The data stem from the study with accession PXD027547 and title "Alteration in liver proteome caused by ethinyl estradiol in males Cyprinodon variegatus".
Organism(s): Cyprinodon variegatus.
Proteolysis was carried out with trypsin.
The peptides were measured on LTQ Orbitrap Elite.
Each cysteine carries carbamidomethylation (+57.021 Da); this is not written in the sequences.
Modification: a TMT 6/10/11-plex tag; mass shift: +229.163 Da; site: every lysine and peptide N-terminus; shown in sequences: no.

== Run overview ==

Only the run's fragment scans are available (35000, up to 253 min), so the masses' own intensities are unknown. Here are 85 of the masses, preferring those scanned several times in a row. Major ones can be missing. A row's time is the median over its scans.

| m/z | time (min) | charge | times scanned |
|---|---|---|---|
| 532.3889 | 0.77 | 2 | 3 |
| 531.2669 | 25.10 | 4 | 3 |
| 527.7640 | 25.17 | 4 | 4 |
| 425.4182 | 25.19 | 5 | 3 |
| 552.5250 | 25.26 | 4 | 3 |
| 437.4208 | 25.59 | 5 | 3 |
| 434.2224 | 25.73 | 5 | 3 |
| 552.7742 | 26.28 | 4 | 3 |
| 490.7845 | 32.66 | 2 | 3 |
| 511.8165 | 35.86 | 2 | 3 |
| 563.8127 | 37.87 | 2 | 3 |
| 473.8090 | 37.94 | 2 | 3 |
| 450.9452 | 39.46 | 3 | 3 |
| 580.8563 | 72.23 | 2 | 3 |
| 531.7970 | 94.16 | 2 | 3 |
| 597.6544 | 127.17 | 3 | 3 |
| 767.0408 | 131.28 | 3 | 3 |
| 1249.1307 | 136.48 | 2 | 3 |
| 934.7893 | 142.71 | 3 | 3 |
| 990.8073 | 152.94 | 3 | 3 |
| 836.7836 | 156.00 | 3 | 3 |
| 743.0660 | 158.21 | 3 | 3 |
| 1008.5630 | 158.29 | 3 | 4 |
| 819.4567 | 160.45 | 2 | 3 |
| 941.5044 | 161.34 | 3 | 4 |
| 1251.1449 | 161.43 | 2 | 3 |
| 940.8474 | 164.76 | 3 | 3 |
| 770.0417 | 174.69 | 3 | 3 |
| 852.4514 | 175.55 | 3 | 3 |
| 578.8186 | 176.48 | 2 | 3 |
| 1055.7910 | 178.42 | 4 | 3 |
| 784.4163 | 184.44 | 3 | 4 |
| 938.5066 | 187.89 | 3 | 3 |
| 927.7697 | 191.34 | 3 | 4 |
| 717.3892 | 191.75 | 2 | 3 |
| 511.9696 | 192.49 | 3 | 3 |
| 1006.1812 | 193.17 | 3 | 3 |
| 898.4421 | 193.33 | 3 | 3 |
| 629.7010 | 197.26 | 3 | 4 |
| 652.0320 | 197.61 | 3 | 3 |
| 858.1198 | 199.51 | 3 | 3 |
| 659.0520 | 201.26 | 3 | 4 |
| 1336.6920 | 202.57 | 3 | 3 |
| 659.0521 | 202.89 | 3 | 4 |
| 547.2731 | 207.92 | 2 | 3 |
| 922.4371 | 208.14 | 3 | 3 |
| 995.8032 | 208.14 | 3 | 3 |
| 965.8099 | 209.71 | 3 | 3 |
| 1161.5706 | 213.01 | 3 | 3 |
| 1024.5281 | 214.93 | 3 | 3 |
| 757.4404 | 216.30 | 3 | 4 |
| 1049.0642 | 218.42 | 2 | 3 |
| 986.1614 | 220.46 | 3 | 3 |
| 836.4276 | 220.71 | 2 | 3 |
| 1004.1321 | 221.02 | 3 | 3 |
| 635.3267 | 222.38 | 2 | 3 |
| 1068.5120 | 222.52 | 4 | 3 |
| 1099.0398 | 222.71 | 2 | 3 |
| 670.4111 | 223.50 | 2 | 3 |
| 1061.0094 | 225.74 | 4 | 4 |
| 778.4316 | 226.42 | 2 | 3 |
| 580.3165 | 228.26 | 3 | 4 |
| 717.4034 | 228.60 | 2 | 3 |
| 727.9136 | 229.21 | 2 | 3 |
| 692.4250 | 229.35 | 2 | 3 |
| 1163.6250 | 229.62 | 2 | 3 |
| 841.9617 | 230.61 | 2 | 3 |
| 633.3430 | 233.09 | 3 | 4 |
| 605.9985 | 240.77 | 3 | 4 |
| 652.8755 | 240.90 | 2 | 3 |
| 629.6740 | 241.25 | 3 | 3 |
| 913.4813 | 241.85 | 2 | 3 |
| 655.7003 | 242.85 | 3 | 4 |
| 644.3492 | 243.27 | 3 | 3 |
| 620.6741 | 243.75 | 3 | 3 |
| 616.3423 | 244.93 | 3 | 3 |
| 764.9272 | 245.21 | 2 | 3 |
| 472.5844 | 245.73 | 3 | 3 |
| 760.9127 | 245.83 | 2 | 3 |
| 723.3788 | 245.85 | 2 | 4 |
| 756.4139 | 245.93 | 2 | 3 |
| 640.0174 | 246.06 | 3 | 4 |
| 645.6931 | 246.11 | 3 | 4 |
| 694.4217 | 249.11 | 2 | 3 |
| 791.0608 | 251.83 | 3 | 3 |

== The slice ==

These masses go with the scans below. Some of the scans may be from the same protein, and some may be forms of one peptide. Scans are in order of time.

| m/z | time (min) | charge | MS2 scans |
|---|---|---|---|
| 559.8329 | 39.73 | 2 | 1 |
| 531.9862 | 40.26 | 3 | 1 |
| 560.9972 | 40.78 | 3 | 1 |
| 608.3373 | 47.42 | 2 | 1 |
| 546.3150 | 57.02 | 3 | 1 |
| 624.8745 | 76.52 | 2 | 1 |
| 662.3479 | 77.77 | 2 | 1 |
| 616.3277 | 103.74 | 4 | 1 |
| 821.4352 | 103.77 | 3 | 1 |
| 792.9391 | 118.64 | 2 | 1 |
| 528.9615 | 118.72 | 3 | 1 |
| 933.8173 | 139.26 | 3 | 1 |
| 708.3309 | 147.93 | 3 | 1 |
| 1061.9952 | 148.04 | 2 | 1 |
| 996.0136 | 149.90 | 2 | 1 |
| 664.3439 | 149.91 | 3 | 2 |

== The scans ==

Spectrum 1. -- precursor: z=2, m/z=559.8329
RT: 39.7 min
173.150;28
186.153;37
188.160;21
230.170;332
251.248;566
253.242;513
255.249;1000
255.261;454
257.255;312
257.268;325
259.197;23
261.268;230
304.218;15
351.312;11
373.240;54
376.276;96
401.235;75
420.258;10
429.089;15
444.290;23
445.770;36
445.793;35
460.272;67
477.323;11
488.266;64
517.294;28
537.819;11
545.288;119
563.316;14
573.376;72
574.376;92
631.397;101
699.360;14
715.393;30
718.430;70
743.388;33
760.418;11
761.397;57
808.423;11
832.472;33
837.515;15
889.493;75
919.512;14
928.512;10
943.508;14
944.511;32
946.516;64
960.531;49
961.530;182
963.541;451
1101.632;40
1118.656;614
Candidate peptides:
- GNSGPTK - 0.90
Protein: Nucleolin (A0A3Q2CX89)
Fragment matches:
ion	m/z
cleaved tag	230.170
a1	259.197
a2	373.240
y1	376.276
b2	401.235
a3	460.272
y2	477.323
b3	488.266
a4	517.294
b4	545.288
y3	574.376
y4	631.397
a6	715.393
y5	718.430
b6	743.388
y6	832.472
p	1118.656

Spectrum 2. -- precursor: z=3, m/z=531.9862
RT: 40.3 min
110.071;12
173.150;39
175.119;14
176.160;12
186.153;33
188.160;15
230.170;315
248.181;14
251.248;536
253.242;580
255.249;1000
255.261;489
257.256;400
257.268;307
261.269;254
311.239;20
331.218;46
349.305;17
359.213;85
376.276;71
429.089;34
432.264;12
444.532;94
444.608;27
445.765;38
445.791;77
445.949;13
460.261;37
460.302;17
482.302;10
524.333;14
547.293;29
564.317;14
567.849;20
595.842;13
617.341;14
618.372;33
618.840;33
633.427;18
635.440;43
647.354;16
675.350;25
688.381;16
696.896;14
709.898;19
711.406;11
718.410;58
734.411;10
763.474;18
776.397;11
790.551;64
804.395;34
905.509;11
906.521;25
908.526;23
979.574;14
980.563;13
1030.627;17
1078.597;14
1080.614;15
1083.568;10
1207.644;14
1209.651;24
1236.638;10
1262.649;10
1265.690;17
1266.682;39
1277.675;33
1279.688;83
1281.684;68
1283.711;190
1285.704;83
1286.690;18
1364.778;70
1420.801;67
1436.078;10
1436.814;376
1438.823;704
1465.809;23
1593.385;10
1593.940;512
Candidate peptides:
- ETSQEGKK - 0.90
Protein: Nucleolin (A0A3Q2CX89)
Fragment matches:
ion	m/z
cleaved tag	230.170
a1	331.218
b1	359.213
y1	376.276
a2	432.264
b2	460.261
y4(2+)	460.302
y5(2+)	524.333
b3	547.293
y6(2+)	567.849
y7(2+)	618.372
a4	647.354
b4	675.350
a5	776.397
y3	790.551
b5	804.395
y5-NH3	1030.627
p	1593.940

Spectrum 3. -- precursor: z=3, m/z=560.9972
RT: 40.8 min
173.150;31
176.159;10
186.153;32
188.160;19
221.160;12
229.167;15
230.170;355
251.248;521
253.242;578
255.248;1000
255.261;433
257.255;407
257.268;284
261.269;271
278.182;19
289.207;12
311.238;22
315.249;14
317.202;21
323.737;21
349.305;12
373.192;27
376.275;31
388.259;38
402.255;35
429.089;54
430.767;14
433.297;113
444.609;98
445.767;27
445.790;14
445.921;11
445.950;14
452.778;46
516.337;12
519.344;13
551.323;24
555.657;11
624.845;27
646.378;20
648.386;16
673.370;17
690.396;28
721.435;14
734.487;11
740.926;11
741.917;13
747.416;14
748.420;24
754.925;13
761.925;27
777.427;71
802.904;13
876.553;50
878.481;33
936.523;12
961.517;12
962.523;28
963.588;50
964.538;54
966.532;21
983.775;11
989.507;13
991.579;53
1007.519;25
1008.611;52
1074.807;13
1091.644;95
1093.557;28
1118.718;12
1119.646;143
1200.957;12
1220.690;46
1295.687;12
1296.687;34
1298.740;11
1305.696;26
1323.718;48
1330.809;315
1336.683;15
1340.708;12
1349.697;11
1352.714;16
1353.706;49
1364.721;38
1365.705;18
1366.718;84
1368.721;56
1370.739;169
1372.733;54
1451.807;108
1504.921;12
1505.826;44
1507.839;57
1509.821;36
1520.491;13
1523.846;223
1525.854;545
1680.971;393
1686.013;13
Candidate peptides:
- SKETSQEGK - 0.90
Protein: Nucleolin (A0A3Q2CX89)
Fragment matches:
ion	m/z
cleaved tag	230.170
a1	289.207
b1	317.202
y1	376.275
b3(2+)	402.255
y2	433.297
b4(2+)	452.778
b6-H2O(2+)	551.323
b7(2+)	624.845
y4-NH3	673.370
y4	690.396
y5	777.427
y6	878.481
a5	963.588
y7-H2O	989.507
b5	991.579
y7	1007.519
a6	1091.644
b6	1119.646
b8	1305.696
p	1680.971

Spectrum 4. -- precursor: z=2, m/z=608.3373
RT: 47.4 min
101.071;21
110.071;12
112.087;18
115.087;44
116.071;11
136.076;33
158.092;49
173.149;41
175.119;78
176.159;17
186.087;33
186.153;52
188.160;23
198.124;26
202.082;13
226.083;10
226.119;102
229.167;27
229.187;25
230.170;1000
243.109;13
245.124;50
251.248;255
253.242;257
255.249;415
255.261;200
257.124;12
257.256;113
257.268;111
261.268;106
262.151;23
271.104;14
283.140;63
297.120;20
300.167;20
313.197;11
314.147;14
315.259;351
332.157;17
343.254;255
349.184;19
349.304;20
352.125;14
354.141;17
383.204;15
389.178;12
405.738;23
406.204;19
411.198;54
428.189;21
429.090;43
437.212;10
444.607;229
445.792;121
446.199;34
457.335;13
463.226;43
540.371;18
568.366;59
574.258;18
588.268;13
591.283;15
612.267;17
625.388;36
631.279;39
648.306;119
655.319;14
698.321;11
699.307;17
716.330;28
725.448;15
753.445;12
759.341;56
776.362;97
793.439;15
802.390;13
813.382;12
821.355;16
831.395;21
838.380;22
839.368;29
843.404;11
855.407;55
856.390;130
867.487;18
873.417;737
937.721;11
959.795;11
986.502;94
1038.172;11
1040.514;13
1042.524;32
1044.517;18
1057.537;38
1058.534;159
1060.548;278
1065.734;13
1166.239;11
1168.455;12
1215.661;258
Candidate peptides:
- LPQGQGGSSR - 0.99
Protein: Nucleolin (A0A3Q2CX89)
Fragment matches:
ion	m/z
imm. Q	101.071
imm. R-NH3	112.087
y1-NH3	158.092
y1	175.119
int GGS	202.082
cleaved tag	230.170
int GQG	243.109
y2-NH3	245.124
y2	262.151
int PQG	283.140
int QGQ	314.147
a1	315.259
y3-NH3	332.157
b1	343.254
y3	349.184
y4-NH3	389.178
y4	406.204
int PQGQ	411.198
y9(2+)	437.212
y5-NH3	446.199
y5	463.226
a3	540.371
b3	568.366
y6-NH3	574.258
y6	591.283
b4	625.388
y7-NH3	631.279
y7	648.306
a5	725.448
b5	753.445
y8-NH3	759.341
y8	776.362
b6-NH3	793.439
y9-H2O	855.407
y9-NH3	856.390
b7	867.487
y9	873.417
p	1215.661

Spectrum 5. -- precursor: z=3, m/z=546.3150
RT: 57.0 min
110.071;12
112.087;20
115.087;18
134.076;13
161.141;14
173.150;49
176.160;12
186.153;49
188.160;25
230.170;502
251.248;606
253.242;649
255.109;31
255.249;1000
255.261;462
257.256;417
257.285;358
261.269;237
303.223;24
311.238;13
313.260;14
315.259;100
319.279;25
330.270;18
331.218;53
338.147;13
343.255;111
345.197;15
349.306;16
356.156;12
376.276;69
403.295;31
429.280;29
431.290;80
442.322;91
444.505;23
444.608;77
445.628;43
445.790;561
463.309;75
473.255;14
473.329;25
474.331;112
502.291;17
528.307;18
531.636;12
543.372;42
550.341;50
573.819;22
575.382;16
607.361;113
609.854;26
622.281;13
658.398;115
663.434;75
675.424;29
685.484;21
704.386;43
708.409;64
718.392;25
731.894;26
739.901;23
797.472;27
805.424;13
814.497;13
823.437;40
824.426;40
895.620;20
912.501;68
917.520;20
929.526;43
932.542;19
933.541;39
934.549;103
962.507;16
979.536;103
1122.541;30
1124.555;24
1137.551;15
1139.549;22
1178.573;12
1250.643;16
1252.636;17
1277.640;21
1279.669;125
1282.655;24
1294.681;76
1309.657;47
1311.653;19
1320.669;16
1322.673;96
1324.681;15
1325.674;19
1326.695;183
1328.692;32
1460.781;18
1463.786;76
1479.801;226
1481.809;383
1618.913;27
Candidate peptides:
- IVTDRDTGSSK - 0.90
Protein: Nucleolin (A0A3Q2CX89)
Fragment matches:
ion	m/z
imm. R-NH3	112.087
cleaved tag	230.170
a1	315.259
b1	343.255
y1	376.276
b2	442.322
y2	463.309
b3	543.372
y3	550.341
y4	607.361
b4	658.398
y5	708.409
b5-NH3	797.472
y6-H2O	805.424
b5	814.497
y6	823.437
b6-NH3	912.501
b6	929.526
y7-NH3	962.507
y7	979.536
y10	1294.681

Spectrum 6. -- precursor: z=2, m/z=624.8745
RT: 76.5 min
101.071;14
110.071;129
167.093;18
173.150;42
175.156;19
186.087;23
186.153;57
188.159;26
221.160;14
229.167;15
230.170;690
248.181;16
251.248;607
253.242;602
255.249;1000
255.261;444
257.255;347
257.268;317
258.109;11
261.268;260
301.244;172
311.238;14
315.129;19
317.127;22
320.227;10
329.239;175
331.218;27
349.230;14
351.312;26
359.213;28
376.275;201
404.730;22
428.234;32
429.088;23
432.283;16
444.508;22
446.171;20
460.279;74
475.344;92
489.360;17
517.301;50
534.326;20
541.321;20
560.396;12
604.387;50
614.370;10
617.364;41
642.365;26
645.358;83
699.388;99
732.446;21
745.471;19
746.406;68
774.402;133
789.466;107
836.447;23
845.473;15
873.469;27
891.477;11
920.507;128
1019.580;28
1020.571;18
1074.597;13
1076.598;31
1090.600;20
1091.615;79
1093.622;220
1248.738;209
Candidate peptides:
- VMGQEVK - 0.99
Protein: Nucleolin (A0A3Q2CX89)
Fragment matches:
ion	m/z
imm. Q	101.071
cleaved tag	230.170
a1	301.244
b1	329.239
y1	376.275
a2	432.283
b2	460.279
y2	475.344
b3	517.301
y3	604.387
a4	617.364
b4	645.358
y4	732.446
a5	746.406
b5	774.402
y5	789.466
a6	845.473
b6	873.469
y6	920.507
p	1248.738

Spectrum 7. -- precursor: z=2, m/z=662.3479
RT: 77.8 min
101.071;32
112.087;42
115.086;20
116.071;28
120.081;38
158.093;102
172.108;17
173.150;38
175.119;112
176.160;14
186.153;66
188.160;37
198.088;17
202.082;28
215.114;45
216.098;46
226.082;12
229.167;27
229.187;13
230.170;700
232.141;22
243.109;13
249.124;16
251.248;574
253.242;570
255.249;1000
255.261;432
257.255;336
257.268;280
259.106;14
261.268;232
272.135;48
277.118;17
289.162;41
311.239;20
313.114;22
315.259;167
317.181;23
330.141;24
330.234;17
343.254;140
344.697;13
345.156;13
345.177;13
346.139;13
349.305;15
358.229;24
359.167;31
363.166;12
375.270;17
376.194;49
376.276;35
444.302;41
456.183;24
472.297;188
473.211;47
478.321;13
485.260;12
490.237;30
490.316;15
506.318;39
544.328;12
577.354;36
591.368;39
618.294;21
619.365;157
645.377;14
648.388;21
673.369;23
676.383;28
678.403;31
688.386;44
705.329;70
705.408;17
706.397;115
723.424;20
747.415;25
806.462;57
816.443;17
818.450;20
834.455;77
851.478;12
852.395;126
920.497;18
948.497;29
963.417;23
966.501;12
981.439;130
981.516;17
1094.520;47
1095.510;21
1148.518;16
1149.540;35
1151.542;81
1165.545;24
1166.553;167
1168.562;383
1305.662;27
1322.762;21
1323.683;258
Candidate peptides:
- LEFSQNSGGR - 0.99
Protein: Nucleolin (A0A3Q2CX89)
Fragment matches:
ion	m/z
imm. Q	101.071
imm. R-NH3	112.087
imm. F	120.081
y1-NH3	158.093
y1	175.119
int SGG	202.082
y2-NH3	215.114
cleaved tag	230.170
y2	232.141
int NSG	259.106
y3-NH3	272.135
y3	289.162
a1	315.259
int SQN	330.141
b1	343.254
int FSQ-H2O	345.156
y4-NH3	359.167
int FSQ	363.166
y4	376.194
a2	444.302
b2	472.297
y5-NH3	473.211
y5	490.237
a3	591.368
y6	618.294
b3	619.365
a4	678.403
b4-H2O	688.386
y7	705.329
b4	706.397
a5	806.462
b5-H2O	816.443
b5	834.455
y8	852.395
b6	948.497
y9	981.439
p	1323.683
Likely co-fragmented peptide: LYAAGENK (2+, m/z 662.39): y1 376.276, y2 490.316, b2 506.318, b3 577.354, b4 648.388, y4 676.383, y5 747.415, y7 981.516

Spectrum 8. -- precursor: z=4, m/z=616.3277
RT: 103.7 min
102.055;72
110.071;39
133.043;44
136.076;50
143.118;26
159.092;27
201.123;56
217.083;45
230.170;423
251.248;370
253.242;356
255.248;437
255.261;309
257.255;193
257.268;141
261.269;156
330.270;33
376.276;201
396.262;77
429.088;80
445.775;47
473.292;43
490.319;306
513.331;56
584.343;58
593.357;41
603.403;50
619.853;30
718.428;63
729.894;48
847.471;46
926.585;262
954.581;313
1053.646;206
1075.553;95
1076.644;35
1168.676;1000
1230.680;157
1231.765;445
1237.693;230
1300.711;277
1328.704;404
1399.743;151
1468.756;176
Candidate peptides:
- KFGYVDCASEEDLNK - 0.99
Protein: Nucleolin (A0A3Q2CX89)
Fragment matches:
ion	m/z
imm. E	102.055
imm. C(cam)	133.043
imm. Y	136.076
int SE	217.083
cleaved tag	230.170
y1	376.276
b3(2+)	396.262
y2-NH3	473.292
y2	490.319
y3	603.403
y4	718.428
y5	847.471
a4	926.585
b4	954.581
b5	1053.646
b6	1168.676
a7	1300.711
b7	1328.704
b8	1399.743
b9-H2O	1468.756

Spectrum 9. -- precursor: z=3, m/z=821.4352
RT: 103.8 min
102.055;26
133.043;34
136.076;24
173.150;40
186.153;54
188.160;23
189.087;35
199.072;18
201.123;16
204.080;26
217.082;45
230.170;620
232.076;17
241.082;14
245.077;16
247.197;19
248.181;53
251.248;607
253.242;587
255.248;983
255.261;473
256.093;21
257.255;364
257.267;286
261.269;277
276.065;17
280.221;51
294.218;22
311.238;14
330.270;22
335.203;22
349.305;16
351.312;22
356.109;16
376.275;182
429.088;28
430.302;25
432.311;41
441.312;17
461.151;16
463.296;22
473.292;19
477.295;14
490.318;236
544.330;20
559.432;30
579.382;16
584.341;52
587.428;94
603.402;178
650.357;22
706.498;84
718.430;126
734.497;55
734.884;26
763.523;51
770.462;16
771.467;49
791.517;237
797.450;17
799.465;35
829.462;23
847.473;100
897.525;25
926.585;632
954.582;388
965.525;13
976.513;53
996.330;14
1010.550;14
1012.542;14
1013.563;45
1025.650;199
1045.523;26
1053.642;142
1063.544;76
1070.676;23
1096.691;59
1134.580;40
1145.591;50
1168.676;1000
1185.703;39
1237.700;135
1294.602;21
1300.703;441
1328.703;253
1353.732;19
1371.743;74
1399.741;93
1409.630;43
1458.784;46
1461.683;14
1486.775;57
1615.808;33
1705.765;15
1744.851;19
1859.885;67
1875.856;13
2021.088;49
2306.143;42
Same neutral mass as scan 8, in a different charge state and at about the same time. Recurring here: that scan's b6, b7, b8, y1, y2, y3, y4 and y5.
Candidate peptides:
- KFGYVDCASEEDLNK - 0.99
Protein: Nucleolin (A0A3Q2CX89)
Fragment matches:
ion	m/z
imm. E	102.055
imm. C(cam)	133.043
imm. Y	136.076
cleaved tag	230.170
b1(2+)	294.218
y1	376.275
int SEED	461.151
y2-NH3	473.292
y2	490.318
a1	559.432
b1	587.428
y3	603.402
a2	706.498
y4	718.430
b2	734.497
b9-H2O(2+)	734.884
a3	763.523
b3	791.517
y5-H2O	829.462
y5	847.473
a4	926.585
b4	954.582
y6	976.513
a5	1025.650
b5	1053.642
y7	1063.544
y8	1134.580
b6	1168.676
y9	1294.602
a7	1300.703
b7	1328.703
a8	1371.743
b8	1399.741
y10	1409.630
a9	1458.784
b9	1486.775
b10	1615.808
b11	1744.851
b12	1859.885
y14	1875.856

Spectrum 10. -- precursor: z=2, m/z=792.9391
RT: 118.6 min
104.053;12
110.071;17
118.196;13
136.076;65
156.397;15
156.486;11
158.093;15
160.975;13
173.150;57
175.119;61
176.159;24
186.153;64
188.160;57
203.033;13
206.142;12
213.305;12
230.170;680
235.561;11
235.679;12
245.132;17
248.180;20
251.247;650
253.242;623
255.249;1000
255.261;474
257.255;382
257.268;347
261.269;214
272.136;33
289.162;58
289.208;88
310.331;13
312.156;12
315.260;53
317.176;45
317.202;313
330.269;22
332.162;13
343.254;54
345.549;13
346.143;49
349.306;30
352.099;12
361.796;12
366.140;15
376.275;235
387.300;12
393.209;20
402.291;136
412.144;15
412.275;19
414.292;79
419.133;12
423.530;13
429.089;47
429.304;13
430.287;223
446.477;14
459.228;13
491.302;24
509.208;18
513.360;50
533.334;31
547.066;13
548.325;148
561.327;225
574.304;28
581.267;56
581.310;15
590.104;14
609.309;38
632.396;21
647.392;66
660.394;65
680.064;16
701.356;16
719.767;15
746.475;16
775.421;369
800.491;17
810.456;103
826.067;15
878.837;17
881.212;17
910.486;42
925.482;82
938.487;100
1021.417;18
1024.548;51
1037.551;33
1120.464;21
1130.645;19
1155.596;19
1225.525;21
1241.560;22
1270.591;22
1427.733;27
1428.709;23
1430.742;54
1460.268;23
Candidate peptides:
- SIMVDYVGDK - 0.99
Protein: Nucleolin (A0A3Q2CX89)
Fragment matches:
ion	m/z
imm. M	104.053
imm. Y	136.076
cleaved tag	230.170
a1	289.208
b1	317.202
int MVD	346.143
y1	376.275
a2	402.291
b2-H2O	412.275
b2	430.287
int IMVD	459.228
y2	491.302
int MVDY	509.208
a3	533.334
y3	548.325
b3	561.327
a4	632.396
y4	647.392
b4	660.394
b5	775.421
y5	810.456
a6	910.486
y6	925.482
b6	938.487
y7	1024.548
b7	1037.551
y8	1155.596

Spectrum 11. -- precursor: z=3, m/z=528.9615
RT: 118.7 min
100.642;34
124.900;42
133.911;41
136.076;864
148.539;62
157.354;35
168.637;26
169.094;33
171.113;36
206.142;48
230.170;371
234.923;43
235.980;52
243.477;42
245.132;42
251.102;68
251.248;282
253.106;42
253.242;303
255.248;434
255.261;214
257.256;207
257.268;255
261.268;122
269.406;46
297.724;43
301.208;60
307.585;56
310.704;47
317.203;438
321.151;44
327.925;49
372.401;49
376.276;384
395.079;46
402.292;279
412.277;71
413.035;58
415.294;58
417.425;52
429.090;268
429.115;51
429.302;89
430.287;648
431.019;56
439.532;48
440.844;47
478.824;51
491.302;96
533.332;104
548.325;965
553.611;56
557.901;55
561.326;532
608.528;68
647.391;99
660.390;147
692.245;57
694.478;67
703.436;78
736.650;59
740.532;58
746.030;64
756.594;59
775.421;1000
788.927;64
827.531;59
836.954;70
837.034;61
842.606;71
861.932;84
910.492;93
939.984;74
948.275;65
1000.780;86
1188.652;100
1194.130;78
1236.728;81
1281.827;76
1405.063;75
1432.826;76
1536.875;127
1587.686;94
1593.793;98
Same neutral mass as scan 10, in a different charge state and at about the same time. Recurring here: scan 10's b2, b3, b4, b5, y1, y2, y3 and y4.
Candidate peptides:
- SIMVDYVGDK - 0.99
Protein: Nucleolin (A0A3Q2CX89)
Fragment matches:
ion	m/z
imm. Y	136.076
cleaved tag	230.170
int IM	245.132
b1	317.203
y1	376.276
a2	402.292
b2-H2O	412.277
b2	430.287
y2	491.302
a3	533.332
y3	548.325
b3	561.326
y4	647.391
b4	660.390
b5	775.421

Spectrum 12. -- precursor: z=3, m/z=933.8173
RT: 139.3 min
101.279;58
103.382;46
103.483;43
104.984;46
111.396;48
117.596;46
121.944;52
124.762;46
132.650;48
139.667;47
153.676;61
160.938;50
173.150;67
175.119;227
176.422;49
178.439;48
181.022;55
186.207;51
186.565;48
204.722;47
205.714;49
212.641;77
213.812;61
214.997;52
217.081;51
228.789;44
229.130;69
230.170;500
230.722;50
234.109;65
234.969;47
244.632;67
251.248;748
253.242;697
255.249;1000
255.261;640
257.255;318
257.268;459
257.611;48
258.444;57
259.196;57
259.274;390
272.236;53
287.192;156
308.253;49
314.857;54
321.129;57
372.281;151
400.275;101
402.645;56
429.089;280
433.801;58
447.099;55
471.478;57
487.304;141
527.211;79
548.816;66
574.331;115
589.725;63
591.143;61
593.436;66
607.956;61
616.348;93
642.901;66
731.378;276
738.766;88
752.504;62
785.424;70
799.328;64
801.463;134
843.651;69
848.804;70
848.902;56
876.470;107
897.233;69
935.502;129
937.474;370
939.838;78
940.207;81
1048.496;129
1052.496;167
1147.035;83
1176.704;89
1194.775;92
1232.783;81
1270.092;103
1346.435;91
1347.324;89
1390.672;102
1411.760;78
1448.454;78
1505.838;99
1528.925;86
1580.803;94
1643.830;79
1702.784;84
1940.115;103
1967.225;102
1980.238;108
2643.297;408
Candidate peptides:
- GLSEDTTDQTLKDSFESAVAAR - 0.99
Protein: Nucleolin (A0A3Q2CX89)
Fragment matches:
ion	m/z
y1	175.119
y2-NH3	229.130
cleaved tag	230.170
a1	259.196
b1	287.192
a2	372.281
b2	400.275
b3	487.304
y6	574.331
b4	616.348
b5	731.378
y14(2+)	876.470
y9	937.474
b8	1048.496
y10	1052.496
b11	1390.672
y12-NH3	1505.838

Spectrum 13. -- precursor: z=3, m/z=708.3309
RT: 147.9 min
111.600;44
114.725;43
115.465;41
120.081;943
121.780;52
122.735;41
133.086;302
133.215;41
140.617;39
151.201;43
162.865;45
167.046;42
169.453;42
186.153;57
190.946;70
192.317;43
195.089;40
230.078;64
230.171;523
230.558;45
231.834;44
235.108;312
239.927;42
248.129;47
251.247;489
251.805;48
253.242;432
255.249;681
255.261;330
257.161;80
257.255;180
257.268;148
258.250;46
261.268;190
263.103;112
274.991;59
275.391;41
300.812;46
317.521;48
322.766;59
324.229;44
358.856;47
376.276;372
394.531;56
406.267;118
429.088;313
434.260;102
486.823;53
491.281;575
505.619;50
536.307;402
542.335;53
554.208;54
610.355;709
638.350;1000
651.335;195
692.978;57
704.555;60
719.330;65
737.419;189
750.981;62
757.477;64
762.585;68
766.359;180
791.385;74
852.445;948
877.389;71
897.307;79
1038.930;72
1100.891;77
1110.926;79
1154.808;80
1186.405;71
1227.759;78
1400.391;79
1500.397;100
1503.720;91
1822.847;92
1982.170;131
Candidate peptides:
- GFGFVDFDNEDDCK - 0.99
Protein: Nucleolin (A0A3Q2CX89)
Fragment matches:
ion	m/z
imm. F	120.081
cleaved tag	230.171
y1	376.276
a2	406.267
b2	434.260
b3	491.281
y2	536.307
a4	610.355
b4	638.350
y3	651.335
b5	737.419
y4	766.359
b6	852.445
y5-H2O	877.389

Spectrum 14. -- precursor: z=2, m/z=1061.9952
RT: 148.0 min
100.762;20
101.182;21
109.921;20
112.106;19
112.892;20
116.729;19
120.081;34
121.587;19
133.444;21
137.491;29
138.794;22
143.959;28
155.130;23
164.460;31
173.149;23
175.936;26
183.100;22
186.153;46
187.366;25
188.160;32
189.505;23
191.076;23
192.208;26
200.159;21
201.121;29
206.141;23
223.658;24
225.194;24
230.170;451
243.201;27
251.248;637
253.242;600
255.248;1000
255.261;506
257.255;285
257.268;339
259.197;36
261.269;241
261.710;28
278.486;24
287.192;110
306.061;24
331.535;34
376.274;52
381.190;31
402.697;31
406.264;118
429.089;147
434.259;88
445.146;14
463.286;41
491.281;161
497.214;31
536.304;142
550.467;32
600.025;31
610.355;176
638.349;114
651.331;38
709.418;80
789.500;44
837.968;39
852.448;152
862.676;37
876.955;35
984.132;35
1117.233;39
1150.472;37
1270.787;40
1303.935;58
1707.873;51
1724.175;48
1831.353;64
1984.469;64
The same neutral mass as scan 13, at another charge and at about the same time. The peaks in common include scan 13's b2, b3, b4, b6, y1, y2 and y3.
Candidate peptides:
- GFGFVDFDNEDDCK - 0.99
Protein: Nucleolin (A0A3Q2CX89)
Fragment matches:
ion	m/z
imm. F	120.081
cleaved tag	230.170
a1	259.197
b1	287.192
y1	376.274
a2	406.264
b2	434.259
a3	463.286
b3	491.281
y2	536.304
a4	610.355
b4	638.349
y3	651.331
b6	852.448

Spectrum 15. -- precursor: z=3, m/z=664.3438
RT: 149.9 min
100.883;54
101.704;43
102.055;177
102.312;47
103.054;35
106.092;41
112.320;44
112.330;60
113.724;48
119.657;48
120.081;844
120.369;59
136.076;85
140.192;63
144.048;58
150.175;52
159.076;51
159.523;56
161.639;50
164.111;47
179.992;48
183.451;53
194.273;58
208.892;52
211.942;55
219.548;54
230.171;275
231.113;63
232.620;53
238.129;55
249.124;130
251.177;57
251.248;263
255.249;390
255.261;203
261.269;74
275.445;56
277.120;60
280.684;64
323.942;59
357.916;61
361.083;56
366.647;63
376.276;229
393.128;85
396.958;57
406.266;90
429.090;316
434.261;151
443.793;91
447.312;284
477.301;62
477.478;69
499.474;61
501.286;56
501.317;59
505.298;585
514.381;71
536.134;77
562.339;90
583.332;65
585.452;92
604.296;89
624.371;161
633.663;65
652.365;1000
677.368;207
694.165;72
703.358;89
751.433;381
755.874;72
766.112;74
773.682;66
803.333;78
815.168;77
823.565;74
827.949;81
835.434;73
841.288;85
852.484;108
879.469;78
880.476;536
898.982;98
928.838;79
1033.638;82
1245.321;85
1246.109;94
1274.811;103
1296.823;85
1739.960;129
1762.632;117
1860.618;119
Candidate peptides:
- GFAFVEFESADDAK - 0.99
Protein: Nucleolin (A0A3Q2CX89)
Fragment matches:
ion	m/z
imm. E	102.055
imm. F	120.081
int SA	159.076
cleaved tag	230.171
int EF-CO	249.124
int EF	277.120
y1	376.276
a2	406.266
b2	434.261
y2	447.312
a3	477.301
b3	505.298
y3	562.339
a4	624.371
b4	652.365
y4	677.368
b5	751.433
y6	835.434
a6	852.484
b6	880.476

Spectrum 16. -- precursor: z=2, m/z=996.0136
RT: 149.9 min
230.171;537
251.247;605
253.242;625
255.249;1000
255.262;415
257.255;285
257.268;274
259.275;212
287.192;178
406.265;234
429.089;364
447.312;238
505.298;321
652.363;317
The same neutral mass as scan 15, in a different charge state and at about the same time. Shared peaks include scan 15's b3, b4 and y2.
Candidate peptides:
- GFAFVEFESADDAK - 0.90
Protein: Nucleolin (A0A3Q2CX89)
Fragment matches:
ion	m/z
cleaved tag	230.171
b1	287.192
a2	406.265
y2	447.312
b3	505.298
b4	652.363

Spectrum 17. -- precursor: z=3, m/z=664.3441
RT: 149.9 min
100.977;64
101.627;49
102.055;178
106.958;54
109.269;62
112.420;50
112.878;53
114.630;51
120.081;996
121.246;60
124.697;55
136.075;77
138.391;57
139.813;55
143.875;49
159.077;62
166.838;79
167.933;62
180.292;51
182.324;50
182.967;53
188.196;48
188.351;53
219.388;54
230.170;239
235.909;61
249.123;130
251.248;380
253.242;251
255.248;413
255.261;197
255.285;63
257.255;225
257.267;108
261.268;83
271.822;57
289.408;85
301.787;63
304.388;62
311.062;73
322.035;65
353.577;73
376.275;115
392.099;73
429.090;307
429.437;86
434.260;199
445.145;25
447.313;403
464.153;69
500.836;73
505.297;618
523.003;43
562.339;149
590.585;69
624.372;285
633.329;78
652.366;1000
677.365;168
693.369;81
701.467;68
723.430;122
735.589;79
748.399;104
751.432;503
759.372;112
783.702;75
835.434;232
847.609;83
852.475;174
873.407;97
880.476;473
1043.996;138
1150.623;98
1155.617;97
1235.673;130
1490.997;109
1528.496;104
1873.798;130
The same precursor as scan 15 and at about the same time. The peaks in common include that scan's b4, b5, b6, y1, y2, y3, y4 and y6.
Candidate peptides:
- GFAFVEFESADDAK - 0.99
Protein: Nucleolin (A0A3Q2CX89)
Fragment matches:
ion	m/z
imm. E	102.055
imm. F	120.081
int SA	159.077
cleaved tag	230.170
y1	376.275
b2	434.260
y2	447.313
b3	505.297
y3	562.339
a4	624.372
b4	652.366
y4	677.365
y5	748.399
b5	751.432
y6	835.434
a6	852.475
b6	880.476

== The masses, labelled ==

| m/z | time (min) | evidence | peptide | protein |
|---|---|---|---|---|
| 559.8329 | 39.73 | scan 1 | GNSGPTK | Nucleolin (A0A3Q2CX89) |
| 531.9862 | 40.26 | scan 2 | ETSQEGKK | Nucleolin (A0A3Q2CX89) |
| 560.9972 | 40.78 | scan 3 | SKETSQEGK | Nucleolin (A0A3Q2CX89) |
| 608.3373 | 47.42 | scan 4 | LPQGQGGSSR | Nucleolin (A0A3Q2CX89) |
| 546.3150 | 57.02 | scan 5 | IVTDRDTGSSK | Nucleolin (A0A3Q2CX89) |
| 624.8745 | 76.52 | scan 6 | VMGQEVK | Nucleolin (A0A3Q2CX89) |
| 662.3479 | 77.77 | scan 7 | LEFSQNSGGR | Nucleolin (A0A3Q2CX89) |
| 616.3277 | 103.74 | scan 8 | KFGYVDCASEEDLNK | Nucleolin (A0A3Q2CX89) |
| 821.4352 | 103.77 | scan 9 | KFGYVDCASEEDLNK | Nucleolin (A0A3Q2CX89) |
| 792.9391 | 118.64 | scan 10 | SIMVDYVGDK | Nucleolin (A0A3Q2CX89) |
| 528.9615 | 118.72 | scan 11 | SIMVDYVGDK | Nucleolin (A0A3Q2CX89) |
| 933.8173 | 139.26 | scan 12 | GLSEDTTDQTLKDSFESAVAAR | Nucleolin (A0A3Q2CX89) |
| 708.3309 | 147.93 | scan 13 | GFGFVDFDNEDDCK | Nucleolin (A0A3Q2CX89) |
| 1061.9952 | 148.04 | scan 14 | GFGFVDFDNEDDCK | Nucleolin (A0A3Q2CX89) |
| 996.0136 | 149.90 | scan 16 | GFAFVEFESADDAK | Nucleolin (A0A3Q2CX89) |
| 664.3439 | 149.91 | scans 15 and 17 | GFAFVEFESADDAK | Nucleolin (A0A3Q2CX89) |

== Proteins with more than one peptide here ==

- Scans 1, 2, 3, 4, 5, 6, 7, 8, 9, 10, 11, 12, 13, 14, 15, 16 and 17: 12 peptides of Nucleolin (A0A3Q2CX89). These scans cover residues 312-326, 335-341, 347-356, 389-398, 427-436, 488-501, 519-528, 533-539 and 545-591 of its 685 residues.